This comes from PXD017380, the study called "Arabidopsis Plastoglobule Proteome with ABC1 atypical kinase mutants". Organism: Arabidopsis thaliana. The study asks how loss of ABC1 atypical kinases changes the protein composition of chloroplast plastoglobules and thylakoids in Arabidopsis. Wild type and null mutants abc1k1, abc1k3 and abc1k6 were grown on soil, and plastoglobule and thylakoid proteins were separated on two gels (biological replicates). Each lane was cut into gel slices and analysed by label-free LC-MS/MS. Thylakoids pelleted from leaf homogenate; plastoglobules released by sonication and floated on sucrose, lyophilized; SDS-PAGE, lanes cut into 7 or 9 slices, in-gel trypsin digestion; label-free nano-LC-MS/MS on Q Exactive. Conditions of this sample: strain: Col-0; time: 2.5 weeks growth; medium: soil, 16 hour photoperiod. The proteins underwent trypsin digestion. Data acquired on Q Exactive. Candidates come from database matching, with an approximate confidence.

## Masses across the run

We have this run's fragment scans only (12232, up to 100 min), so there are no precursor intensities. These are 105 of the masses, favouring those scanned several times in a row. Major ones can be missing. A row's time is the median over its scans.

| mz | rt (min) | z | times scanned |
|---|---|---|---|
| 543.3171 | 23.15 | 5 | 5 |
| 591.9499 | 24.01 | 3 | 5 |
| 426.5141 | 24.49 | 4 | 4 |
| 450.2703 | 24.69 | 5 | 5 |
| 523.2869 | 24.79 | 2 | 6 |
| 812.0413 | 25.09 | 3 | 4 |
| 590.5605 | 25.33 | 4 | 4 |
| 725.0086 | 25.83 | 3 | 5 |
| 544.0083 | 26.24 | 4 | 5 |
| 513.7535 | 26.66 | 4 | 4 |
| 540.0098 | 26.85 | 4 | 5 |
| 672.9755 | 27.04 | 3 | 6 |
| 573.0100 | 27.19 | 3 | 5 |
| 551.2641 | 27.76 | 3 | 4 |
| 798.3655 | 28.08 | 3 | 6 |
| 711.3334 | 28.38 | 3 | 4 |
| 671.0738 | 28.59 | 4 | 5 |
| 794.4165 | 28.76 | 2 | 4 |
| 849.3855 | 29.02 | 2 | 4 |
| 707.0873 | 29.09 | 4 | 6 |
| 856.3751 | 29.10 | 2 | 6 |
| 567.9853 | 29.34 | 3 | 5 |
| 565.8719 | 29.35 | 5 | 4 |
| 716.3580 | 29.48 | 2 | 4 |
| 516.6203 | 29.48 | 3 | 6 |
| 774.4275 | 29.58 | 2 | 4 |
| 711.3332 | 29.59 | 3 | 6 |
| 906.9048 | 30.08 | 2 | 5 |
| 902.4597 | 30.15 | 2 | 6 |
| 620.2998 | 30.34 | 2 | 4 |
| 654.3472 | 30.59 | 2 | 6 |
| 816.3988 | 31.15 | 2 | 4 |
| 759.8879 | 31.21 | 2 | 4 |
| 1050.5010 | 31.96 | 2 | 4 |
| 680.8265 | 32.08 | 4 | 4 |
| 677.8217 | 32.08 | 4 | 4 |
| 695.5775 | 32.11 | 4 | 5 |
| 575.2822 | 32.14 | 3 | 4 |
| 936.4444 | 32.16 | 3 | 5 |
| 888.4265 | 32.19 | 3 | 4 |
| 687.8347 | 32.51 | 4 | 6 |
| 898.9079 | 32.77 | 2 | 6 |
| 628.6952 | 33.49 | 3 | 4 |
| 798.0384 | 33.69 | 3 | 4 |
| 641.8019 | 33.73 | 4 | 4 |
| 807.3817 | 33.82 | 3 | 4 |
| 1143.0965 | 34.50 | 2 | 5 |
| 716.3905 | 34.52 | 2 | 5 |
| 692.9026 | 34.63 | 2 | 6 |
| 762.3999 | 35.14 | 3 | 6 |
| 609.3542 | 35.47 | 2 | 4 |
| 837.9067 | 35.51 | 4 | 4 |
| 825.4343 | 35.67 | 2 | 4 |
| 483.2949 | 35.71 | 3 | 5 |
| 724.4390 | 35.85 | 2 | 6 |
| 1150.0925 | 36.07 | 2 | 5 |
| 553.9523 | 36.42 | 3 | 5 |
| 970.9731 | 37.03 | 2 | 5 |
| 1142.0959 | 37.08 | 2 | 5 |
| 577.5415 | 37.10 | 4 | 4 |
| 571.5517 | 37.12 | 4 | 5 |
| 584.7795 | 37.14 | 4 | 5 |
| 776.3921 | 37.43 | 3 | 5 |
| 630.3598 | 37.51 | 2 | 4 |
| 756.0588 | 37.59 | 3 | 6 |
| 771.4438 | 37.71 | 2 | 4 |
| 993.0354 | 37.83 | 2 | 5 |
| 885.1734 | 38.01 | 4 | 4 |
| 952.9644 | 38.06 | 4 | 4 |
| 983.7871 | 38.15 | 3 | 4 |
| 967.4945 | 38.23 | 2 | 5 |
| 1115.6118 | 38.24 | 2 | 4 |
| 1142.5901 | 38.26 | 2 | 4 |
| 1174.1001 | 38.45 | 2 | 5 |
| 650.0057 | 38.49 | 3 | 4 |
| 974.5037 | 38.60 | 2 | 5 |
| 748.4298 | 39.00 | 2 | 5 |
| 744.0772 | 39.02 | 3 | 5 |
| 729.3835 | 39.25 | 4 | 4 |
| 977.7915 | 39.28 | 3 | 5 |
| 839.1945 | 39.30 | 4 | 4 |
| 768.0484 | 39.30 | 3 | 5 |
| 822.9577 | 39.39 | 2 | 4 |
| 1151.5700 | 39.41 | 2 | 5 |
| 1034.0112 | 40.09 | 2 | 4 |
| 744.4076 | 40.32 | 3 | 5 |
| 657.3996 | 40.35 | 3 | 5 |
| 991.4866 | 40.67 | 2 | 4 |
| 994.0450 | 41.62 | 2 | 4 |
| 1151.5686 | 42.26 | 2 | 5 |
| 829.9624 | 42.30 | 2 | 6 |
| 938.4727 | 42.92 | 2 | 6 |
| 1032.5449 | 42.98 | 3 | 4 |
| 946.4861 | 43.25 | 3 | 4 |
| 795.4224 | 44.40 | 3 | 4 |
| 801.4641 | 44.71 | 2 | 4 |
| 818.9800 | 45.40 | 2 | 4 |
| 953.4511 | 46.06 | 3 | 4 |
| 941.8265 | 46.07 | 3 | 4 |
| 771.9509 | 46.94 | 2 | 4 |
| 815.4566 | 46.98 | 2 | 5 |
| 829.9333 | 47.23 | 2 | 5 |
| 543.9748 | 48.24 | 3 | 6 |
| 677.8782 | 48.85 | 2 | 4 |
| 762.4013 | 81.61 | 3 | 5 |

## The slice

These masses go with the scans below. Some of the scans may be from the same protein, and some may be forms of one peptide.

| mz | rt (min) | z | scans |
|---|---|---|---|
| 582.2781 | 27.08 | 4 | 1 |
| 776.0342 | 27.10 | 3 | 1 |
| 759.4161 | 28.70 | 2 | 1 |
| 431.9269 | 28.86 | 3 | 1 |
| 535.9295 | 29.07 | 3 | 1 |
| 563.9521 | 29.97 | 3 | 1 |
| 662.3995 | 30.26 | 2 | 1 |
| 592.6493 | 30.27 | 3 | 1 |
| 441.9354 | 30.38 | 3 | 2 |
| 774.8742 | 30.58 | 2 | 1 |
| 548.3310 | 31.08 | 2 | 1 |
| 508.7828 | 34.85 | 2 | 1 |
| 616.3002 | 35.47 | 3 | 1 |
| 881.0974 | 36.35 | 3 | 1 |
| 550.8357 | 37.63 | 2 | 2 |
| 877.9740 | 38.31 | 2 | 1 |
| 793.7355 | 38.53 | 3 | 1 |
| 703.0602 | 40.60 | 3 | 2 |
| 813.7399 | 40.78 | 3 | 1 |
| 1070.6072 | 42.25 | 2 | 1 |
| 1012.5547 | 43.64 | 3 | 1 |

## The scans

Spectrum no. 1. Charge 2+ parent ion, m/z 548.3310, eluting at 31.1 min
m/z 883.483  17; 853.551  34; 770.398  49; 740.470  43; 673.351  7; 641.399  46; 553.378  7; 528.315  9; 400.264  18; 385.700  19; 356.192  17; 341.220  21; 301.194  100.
Ion assignments:
mz,ion
641.399,y6
740.470,y7
853.551,y8
341.220,int VLQ
356.192,b4
528.315,y5
Proposed peptide: NGALVLQVPGK
Match confidence: 90%
Source protein: Protease Do-like 8, chloroplastic (DEGP8, Q9LU10)

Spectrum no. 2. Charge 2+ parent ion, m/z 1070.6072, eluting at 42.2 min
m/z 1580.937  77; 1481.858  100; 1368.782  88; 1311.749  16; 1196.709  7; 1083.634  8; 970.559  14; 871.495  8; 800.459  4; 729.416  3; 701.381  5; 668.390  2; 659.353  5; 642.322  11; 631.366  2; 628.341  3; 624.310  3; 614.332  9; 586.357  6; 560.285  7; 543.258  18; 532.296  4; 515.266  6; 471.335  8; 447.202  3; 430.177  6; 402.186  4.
Ion assignments:
mz,ion
1481.858,y14
1368.782,y13
1580.937,y15
543.258,b6-NH3
1311.749,y12
970.559,y9
642.322,b7-NH3
1083.634,y10
471.335,y4
871.495,y8
1196.709,y11
560.285,b6
430.177,b5-NH3
586.357,y5
659.353,b7
701.381,y6
800.459,y7
447.202,b5
Proposed peptide: GFAGNIVLGDIIVAVDDKPVK
Match confidence: 99%
Source protein: Protease Do-like 8, chloroplastic (DEGP8, Q9LU10)

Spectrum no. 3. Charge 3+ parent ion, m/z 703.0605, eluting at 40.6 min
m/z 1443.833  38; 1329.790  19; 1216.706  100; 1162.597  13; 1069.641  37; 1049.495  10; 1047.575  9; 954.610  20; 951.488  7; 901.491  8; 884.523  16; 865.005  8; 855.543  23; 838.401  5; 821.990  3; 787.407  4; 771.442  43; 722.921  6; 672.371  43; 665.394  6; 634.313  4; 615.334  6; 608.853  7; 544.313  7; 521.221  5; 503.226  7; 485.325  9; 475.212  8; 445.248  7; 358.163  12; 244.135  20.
Ion assignments:
mz,ion
1216.706,y10
1443.833,y12
1069.641,y9
855.543,y7
954.610,y8
1329.790,y11
865.005,y15(2+)
608.853,y10(2+)
665.394,y11(2+)
Proposed peptide: NTYSVVNIFDVTLRPQLK
Match confidence: 90%
Source protein: Protease Do-like 8, chloroplastic (DEGP8, Q9LU10)
Probably mixed in: ELDYLVGAVSNPK/2 at m/z 702.87, with b3 358.163, b4 521.221, y5 544.313, b5 634.313, y7 672.371, y8 771.442, y9 884.523

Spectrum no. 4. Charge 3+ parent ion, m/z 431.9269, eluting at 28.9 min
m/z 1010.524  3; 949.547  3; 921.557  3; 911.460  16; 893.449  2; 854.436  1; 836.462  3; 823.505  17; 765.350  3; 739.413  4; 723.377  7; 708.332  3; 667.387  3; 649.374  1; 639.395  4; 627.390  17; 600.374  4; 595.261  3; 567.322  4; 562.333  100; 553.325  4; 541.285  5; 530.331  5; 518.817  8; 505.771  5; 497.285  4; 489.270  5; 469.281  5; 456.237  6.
Ion assignments:
mz,ion
562.333,y10(2+)
627.390,y5
823.505,y7
518.817,y9(2+)
530.331,y4
553.325,y10-H2O(2+)
639.395,a7
667.387,b7
649.374,b7-H2O
Proposed peptide: GLSGRPVPEILR
Match confidence: 90%
Source protein: SufE-like protein 1, chloroplastic/mitochondrial (SUFE1, Q84W65)
Probably mixed in: IVAVGDLHGDLGK/3 at m/z 431.91, with y5 489.270, y7 739.413, y8 854.436, y9 911.460, y10 1010.524

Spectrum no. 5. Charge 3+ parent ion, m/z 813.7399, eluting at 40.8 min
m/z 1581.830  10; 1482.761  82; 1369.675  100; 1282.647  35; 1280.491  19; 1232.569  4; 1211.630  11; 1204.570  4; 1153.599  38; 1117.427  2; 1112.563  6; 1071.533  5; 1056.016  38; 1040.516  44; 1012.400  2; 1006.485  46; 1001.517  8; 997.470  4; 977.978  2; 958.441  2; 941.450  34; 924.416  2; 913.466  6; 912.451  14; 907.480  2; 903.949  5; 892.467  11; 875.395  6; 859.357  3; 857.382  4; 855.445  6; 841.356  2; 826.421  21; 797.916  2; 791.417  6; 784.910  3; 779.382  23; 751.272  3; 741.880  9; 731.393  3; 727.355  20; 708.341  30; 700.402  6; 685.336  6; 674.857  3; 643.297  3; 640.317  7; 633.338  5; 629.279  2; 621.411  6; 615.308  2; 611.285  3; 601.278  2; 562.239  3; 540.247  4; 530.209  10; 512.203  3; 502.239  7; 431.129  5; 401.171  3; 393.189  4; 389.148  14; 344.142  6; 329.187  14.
Ion assignments:
mz,ion
1369.675,y12
1482.761,y13
1006.485,y18(2+)
1040.516,y9
1056.016,y19(2+)
1153.599,y10
1282.647,y11
941.450,y8
826.421,y7
727.355,y6
329.187,b3
1581.830,y14
741.880,y13(2+)
640.317,y5
1112.563,y20(2+)
913.466,y16(2+)
685.336,y12(2+)
791.417,y14(2+)
997.470,y18-H2O(2+)
401.171,int VGED
924.416,y8-NH3
841.356,b8-NH3
977.978,y17(2+)
Proposed peptide: NTIVGEDEVLSEIVDVSHQAER
Match confidence: 99%
Source protein: K(+) efflux antiporter 2, chloroplastic (KEA2, O65272)

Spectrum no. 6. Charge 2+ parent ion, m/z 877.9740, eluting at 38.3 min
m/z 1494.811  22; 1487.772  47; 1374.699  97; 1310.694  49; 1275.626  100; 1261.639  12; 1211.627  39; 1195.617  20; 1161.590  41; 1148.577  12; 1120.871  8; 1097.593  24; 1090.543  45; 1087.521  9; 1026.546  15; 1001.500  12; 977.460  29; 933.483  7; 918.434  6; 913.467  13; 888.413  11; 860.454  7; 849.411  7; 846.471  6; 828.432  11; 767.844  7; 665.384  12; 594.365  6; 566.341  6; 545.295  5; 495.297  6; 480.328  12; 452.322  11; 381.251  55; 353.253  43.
Ion assignments:
mz,ion
1275.626,y11
1374.699,y12
381.251,b4
1310.694,y12-CH4SO
1487.772,y13
1090.543,y9
353.253,a4
1161.590,y10
1211.627,y11-CH4SO
977.460,y8
1494.811,y14-CH4SO
1026.546,y9-CH4SO
913.467,y8-CH4SO
828.432,y15(2+)
594.365,b6
Proposed peptide: VPAIVNALEM[Oxidation]NELTPK
Match confidence: 90%
Source protein: Histone deacetylase 14, chloroplastic (HDA14, Q941D6)

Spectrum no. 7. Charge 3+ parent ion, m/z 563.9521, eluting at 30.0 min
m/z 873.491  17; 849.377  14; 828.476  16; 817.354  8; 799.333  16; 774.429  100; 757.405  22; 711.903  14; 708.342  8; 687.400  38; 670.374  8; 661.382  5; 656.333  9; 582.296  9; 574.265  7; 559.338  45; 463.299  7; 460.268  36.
Ion assignments:
mz,ion
774.429,y6
559.338,y4
687.400,y5
460.268,y3
757.405,y6-NH3
873.491,y7
582.296,b5-H2O
817.354,b7
670.374,y5-NH3
Proposed peptide: ENKVEGC[Carbamidomethyl]VSQVWVR
Match confidence: 90%
Source protein: SufE-like protein 1, chloroplastic/mitochondrial (SUFE1, Q84W65)

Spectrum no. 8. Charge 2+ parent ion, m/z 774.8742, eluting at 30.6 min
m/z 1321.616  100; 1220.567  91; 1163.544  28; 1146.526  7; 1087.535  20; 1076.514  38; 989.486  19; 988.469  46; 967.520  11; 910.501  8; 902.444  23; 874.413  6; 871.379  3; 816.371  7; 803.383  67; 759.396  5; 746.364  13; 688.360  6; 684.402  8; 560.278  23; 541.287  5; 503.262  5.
Ion assignments:
mz,ion
1321.616,y14
1220.567,y13
803.383,b9
1076.514,y11
1163.544,y12
902.444,y9
560.278,b6
989.486,b10
746.364,b8
1146.526,y12-NH3
503.262,y5
Proposed peptide: NLTGSSSVGWGGGVDR
Match confidence: 99%
Source protein: Putative transferase At4g12130, mitochondrial (At4g12130, Q8L733)

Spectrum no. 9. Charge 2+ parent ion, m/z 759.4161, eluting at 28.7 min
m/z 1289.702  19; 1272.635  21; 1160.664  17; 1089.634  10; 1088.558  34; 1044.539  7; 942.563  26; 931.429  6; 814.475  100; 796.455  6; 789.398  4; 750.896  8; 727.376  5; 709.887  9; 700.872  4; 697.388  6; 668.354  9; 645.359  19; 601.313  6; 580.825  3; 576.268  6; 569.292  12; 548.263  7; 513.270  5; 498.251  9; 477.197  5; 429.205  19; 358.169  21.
Ion assignments:
mz,ion
814.475,y8
942.563,y9
1272.635,b12
1289.702,y12
645.359,y12(2+)
429.205,b4
1160.664,y11
569.292,int PSAELA
1089.634,y10
709.887,y13(2+)
750.896,p-NH3(2+)
576.268,b5
796.455,y8-H2O
601.313,b11(2+)
477.197,int EEAF
700.872,y13-H2O(2+)
Proposed peptide: VEEAFKPSAELAVK
Match confidence: 99%
Source protein: Putative transferase At4g12130, mitochondrial (At4g12130, Q8L733)

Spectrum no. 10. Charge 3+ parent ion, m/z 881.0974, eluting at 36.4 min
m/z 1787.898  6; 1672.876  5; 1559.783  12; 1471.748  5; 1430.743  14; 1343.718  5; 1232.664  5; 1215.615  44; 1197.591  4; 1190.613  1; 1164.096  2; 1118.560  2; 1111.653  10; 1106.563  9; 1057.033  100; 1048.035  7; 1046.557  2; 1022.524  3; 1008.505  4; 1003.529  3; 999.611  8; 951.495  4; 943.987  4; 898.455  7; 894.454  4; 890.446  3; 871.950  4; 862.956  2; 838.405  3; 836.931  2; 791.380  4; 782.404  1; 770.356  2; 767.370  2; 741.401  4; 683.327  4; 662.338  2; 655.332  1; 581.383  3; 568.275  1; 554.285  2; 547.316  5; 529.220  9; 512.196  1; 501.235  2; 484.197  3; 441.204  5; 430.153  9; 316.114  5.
Ion assignments:
mz,ion
1057.033,y19(2+)
1215.615,y11
1430.743,y13
1559.783,y14
430.153,b4
529.220,b5
1106.563,y20(2+)
1048.035,y19-H2O(2+)
1787.898,y16
316.114,b3
547.316,y5
1672.876,y15
1343.718,y12
943.987,y17(2+)
1197.591,y11-H2O
683.327,int PEVDLE
791.380,y7
894.454,y16(2+)
1008.505,y18(2+)
1003.529,y9
890.446,y8
1118.560,y10
554.285,int PEVDL
836.931,y15(2+)
501.235,a5
662.338,y6
512.196,b5-NH3
Proposed peptide: DEANVPEVDLESKPDLVEDLGTEK
Match confidence: 99%
Source protein: SufE-like protein 1, chloroplastic/mitochondrial (SUFE1, Q84W65)

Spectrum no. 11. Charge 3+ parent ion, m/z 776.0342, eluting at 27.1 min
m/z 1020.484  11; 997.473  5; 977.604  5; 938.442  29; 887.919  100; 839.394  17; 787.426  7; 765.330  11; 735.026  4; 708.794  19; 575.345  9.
Ion assignments:
mz,ion
887.919,y16(2+)
938.442,y17(2+)
839.394,y15(2+)
575.345,y5
787.426,y7
Proposed peptide: SSLYTPPDHSHESTPDSELVK
Match confidence: 90%
Source protein: Protein arginine methyltransferase NDUFAF7 (AXX17_At3g31350, A0A178VC13)

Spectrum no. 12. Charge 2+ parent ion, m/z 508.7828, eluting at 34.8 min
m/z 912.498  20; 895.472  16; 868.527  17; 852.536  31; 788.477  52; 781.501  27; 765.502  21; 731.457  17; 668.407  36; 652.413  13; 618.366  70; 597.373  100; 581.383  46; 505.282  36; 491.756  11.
Ion assignments:
mz,ion
618.366,y5
788.477,y7
505.282,y4
731.457,y6
Proposed peptide: NNGLLNMLK
Match confidence: 99%
Source protein: SufE-like protein 1, chloroplastic/mitochondrial (SUFE1, Q84W65)

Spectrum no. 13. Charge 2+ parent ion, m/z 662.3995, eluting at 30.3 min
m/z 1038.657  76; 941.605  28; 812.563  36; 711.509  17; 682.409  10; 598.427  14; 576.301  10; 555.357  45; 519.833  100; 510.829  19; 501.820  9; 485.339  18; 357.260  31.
Ion assignments:
mz,ion
519.833,y9(2+)
1038.657,y9
555.357,y10(2+)
812.563,y7
941.605,y8
510.829,y9-H2O(2+)
485.339,y4
711.509,y6
598.427,y5
Proposed peptide: VDAPETLLKPIK
Match confidence: 99%
Source protein: Protease Do-like 8, chloroplastic (DEGP8, Q9LU10)

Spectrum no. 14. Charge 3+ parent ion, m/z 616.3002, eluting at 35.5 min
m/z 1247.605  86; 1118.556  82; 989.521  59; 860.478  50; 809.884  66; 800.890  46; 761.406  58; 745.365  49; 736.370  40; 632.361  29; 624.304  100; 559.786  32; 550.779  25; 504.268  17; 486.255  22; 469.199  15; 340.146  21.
Ion assignments:
mz,ion
624.304,y10(2+)
1247.605,y10
1118.556,y9
809.884,y13(2+)
989.521,y8
761.406,y6
860.478,y7
745.365,y12(2+)
800.890,y13-H2O(2+)
736.370,y12-H2O(2+)
559.786,y9(2+)
632.361,y5
550.779,y9-H2O(2+)
486.255,y4-H2O
340.146,b3-H2O
504.268,y4
469.199,b4-H2O
Proposed peptide: EVEEIEEEVEKEVEK
Match confidence: 99%
Source protein: Violaxanthin de-epoxidase, chloroplastic (VDE1, Q39249)

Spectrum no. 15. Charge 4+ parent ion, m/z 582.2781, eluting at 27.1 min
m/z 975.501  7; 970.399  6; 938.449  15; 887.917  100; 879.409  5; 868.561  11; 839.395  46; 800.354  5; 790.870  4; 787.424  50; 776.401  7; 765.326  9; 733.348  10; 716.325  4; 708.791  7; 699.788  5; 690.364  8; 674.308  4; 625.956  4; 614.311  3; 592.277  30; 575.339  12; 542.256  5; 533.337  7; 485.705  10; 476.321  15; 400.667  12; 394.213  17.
The same neutral mass as scan 11, at another charge and at about the same time. Recurring here: scan 11's y5, y7, y15(2+), y16(2+) and y17(2+).
Ion assignments:
mz,ion
887.917,y16(2+)
787.424,y7
839.395,y15(2+)
592.277,y16(3+)
394.213,y7(2+)
938.449,y17(2+)
575.339,y5
733.348,y13(2+)
690.364,y6
975.501,y9
879.409,y16-NH3(2+)
790.870,y14(2+)
625.956,y17(3+)
Proposed peptide: SSLYTPPDHSHESTPDSELVK
Match confidence: 90%
Source protein: Protein arginine methyltransferase NDUFAF7 (AXX17_At3g31350, A0A178VC13)

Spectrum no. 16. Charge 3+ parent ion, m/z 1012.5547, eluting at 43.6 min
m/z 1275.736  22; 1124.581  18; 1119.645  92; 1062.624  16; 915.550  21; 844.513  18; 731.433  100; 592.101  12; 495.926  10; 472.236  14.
Ion assignments:
mz,ion
731.433,y7
1119.645,y11
1275.736,y13
915.550,y9
844.513,y8
1062.624,y10
Proposed peptide: GNLIGINTAIFTQTGTSAGVGFAIPSSTVLK
Match confidence: 60%
Other possibilities: anything else (confidence 40%)
Source protein: Protease Do-like 8, chloroplastic (DEGP8, Q9LU10), if the peptide is right

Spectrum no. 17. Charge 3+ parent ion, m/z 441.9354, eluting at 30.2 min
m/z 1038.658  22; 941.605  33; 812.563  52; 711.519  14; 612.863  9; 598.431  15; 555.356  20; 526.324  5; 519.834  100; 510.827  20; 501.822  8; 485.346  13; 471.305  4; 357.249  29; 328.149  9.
Same neutral mass as scan 13, in a different charge state and at about the same time. Shared peaks include scan 13's y4, y5, y6, y7, y8, y9, y9(2+) and y10(2+).
Ion assignments:
mz,ion
519.834,y9(2+)
812.563,y7
941.605,y8
357.249,y3
1038.658,y9
555.356,y10(2+)
510.827,y9-H2O(2+)
598.431,y5
711.519,y6
485.346,y4
328.149,int PET
612.863,y11(2+)
471.305,y8(2+)
Proposed peptide: VDAPETLLKPIK
Match confidence: 99%
Source protein: Protease Do-like 8, chloroplastic (DEGP8, Q9LU10)

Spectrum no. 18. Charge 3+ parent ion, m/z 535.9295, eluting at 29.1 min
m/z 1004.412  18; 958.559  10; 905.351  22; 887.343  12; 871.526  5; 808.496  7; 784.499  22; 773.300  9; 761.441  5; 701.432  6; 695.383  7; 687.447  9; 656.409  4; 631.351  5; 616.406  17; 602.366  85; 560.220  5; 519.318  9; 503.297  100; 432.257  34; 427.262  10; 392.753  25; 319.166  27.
Ion assignments:
mz,ion
503.297,y5
602.366,y6
432.257,y4
905.351,b9
1004.412,b10
887.343,b9-H2O
773.300,b8-H2O
701.432,y7
560.220,b5
Proposed peptide: IDDSESGSNVVALGSR
Match confidence: 90%
Source protein: SufE-like protein 1, chloroplastic/mitochondrial (SUFE1, Q84W65)

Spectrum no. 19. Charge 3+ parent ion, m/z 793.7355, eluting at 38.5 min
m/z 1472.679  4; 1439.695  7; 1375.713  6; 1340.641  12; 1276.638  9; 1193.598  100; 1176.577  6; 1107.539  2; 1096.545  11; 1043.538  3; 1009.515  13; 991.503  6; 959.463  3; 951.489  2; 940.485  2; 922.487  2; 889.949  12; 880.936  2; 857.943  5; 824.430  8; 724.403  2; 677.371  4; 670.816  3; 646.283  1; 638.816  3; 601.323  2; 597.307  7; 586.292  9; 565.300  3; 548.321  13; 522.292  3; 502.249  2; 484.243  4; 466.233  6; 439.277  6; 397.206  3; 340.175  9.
Ion assignments:
mz,ion
1193.598,y10
1009.515,y8
548.321,y4
889.949,y15(2+)
1340.641,y11
1096.545,y9
1276.638,y11-CH4SO
586.292,int PLEVM[Oxidation]
824.430,y6
597.307,y10(2+)
1439.695,y12
1375.713,y12-CH4SO
1176.577,y10-NH3
991.503,y8-H2O
857.943,y15-CH4SO(2+)
484.243,b5-H2O
677.371,y5
670.816,y11(2+)
397.206,b4-H2O
601.323,b6
940.485,b9
922.487,b9-H2O
502.249,b5
880.936,y15-H2O(2+)
646.283,int PSGQFE
Proposed peptide: VESVSVPLEVM[Oxidation]PSGQFEPLYR
Match confidence: 99%
Source protein: Peptidyl-prolyl cis-trans isomerase CYP37, chloroplastic (CYP37, P82869)

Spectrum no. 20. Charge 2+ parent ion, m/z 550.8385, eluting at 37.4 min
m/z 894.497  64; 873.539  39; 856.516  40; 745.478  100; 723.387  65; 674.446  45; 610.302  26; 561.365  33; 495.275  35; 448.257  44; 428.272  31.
Ion assignments:
mz,ion
745.478,y7
674.446,y6
856.516,y8-NH3
873.539,y8
561.365,y5
428.272,y8-H2O(2+)
Proposed peptide: GGLQALITSIK
Match confidence: 90%
Source protein: Peptidyl-prolyl cis-trans isomerase CYP37, chloroplastic (CYP37, P82869)

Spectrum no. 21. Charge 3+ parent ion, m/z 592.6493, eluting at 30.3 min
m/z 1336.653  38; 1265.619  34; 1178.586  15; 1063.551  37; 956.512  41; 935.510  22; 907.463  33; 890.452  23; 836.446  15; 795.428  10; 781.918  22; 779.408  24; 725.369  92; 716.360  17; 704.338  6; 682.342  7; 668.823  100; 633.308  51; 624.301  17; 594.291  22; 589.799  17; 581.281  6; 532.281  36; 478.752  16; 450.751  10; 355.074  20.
Ion assignments:
mz,ion
668.823,y12(2+)
725.369,y13(2+)
633.308,y11(2+)
1336.653,y12
1063.551,y9
532.281,y9(2+)
1265.619,y11
907.463,y7
779.408,y6
890.452,y7-NH3
781.918,y14(2+)
594.291,y5
624.301,y11-H2O(2+)
716.360,y13-H2O(2+)
589.799,y10(2+)
1178.586,y10
581.281,y10-NH3(2+)
Proposed peptide: VNILASDGVQK[Carbamidomethyl]NFEGK
Match confidence: 90%
Source protein: Protease Do-like 8, chloroplastic (DEGP8, Q9LU10)

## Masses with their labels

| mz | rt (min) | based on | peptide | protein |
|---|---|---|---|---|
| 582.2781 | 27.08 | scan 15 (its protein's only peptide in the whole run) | SSLYTPPDHSHESTPDSELVK | Protein arginine methyltransferase NDUFAF7 (A0A178VC13) (rests on one peptide) |
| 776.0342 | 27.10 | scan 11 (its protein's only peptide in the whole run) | SSLYTPPDHSHESTPDSELVK | Protein arginine methyltransferase NDUFAF7 (A0A178VC13) (rests on one peptide) |
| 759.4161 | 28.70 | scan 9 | VEEAFKPSAELAVK | At4g12130 |
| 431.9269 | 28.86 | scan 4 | GLSGRPVPEILR | SUFE1 |
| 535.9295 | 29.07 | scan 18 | IDDSESGSNVVALGSR | SUFE1 |
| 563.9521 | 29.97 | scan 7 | ENKVEGC[Carbamidomethyl]VSQVWVR | SUFE1 |
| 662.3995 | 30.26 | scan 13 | VDAPETLLKPIK | DEGP8 |
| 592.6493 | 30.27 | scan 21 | VNILASDGVQK[Carbamidomethyl]NFEGK | DEGP8 |
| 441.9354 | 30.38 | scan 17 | VDAPETLLKPIK | DEGP8 |
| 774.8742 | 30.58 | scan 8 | NLTGSSSVGWGGGVDR | At4g12130 |
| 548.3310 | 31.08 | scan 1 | NGALVLQVPGK | DEGP8 |
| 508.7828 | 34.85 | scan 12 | NNGLLNMLK | SUFE1 |
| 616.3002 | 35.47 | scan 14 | EVEEIEEEVEKEVEK | VDE1 |
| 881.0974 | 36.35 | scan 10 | DEANVPEVDLESKPDLVEDLGTEK | SUFE1 |
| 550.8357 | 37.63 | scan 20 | GGLQALITSIK | CYP37 |
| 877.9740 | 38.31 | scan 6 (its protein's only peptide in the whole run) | VPAIVNALEM[Oxidation]NELTPK | HDA14 (rests on one peptide) |
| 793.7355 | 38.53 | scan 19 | VESVSVPLEVM[Oxidation]PSGQFEPLYR | CYP37 |
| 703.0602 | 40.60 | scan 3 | NTYSVVNIFDVTLRPQLK | DEGP8 |
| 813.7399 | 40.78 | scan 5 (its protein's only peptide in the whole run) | NTIVGEDEVLSEIVDVSHQAER | KEA2 (rests on one peptide) |
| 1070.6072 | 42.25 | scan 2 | GFAGNIVLGDIIVAVDDKPVK | DEGP8 |
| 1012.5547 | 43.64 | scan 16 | GNLIGINTAIFTQTGTSAGVGFAIPSSTVLK (uncertain) | DEGP8, if the peptide is right |

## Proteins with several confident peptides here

- Scans 1, 2, 3, 13, 17 and 21: 5 peptides of Protease Do-like 8, chloroplastic (DEGP8, Q9LU10). These scans cover residues 126-143, 190-205, 220-231, 364-374 and 388-408 of its 448 residues. Scan 16 may belong here too.
- Scans 4, 7, 10, 12 and 18: 5 peptides of SufE-like protein 1, chloroplastic/mitochondrial (SUFE1, Q84W65). These scans cover residues 125-138, 168-179, 199-207 and 242-281 of its 371 residues.
- Scans 8 and 9: 2 peptides of Putative transferase At4g12130, mitochondrial (At4g12130, Q8L733). These scans cover residues 176-191 and 350-363 of its 393 residues.
- Scans 19 and 20: 2 peptides of Peptidyl-prolyl cis-trans isomerase CYP37, chloroplastic (CYP37, P82869). These scans cover residues 208-218 and 339-359 of its 466 residues.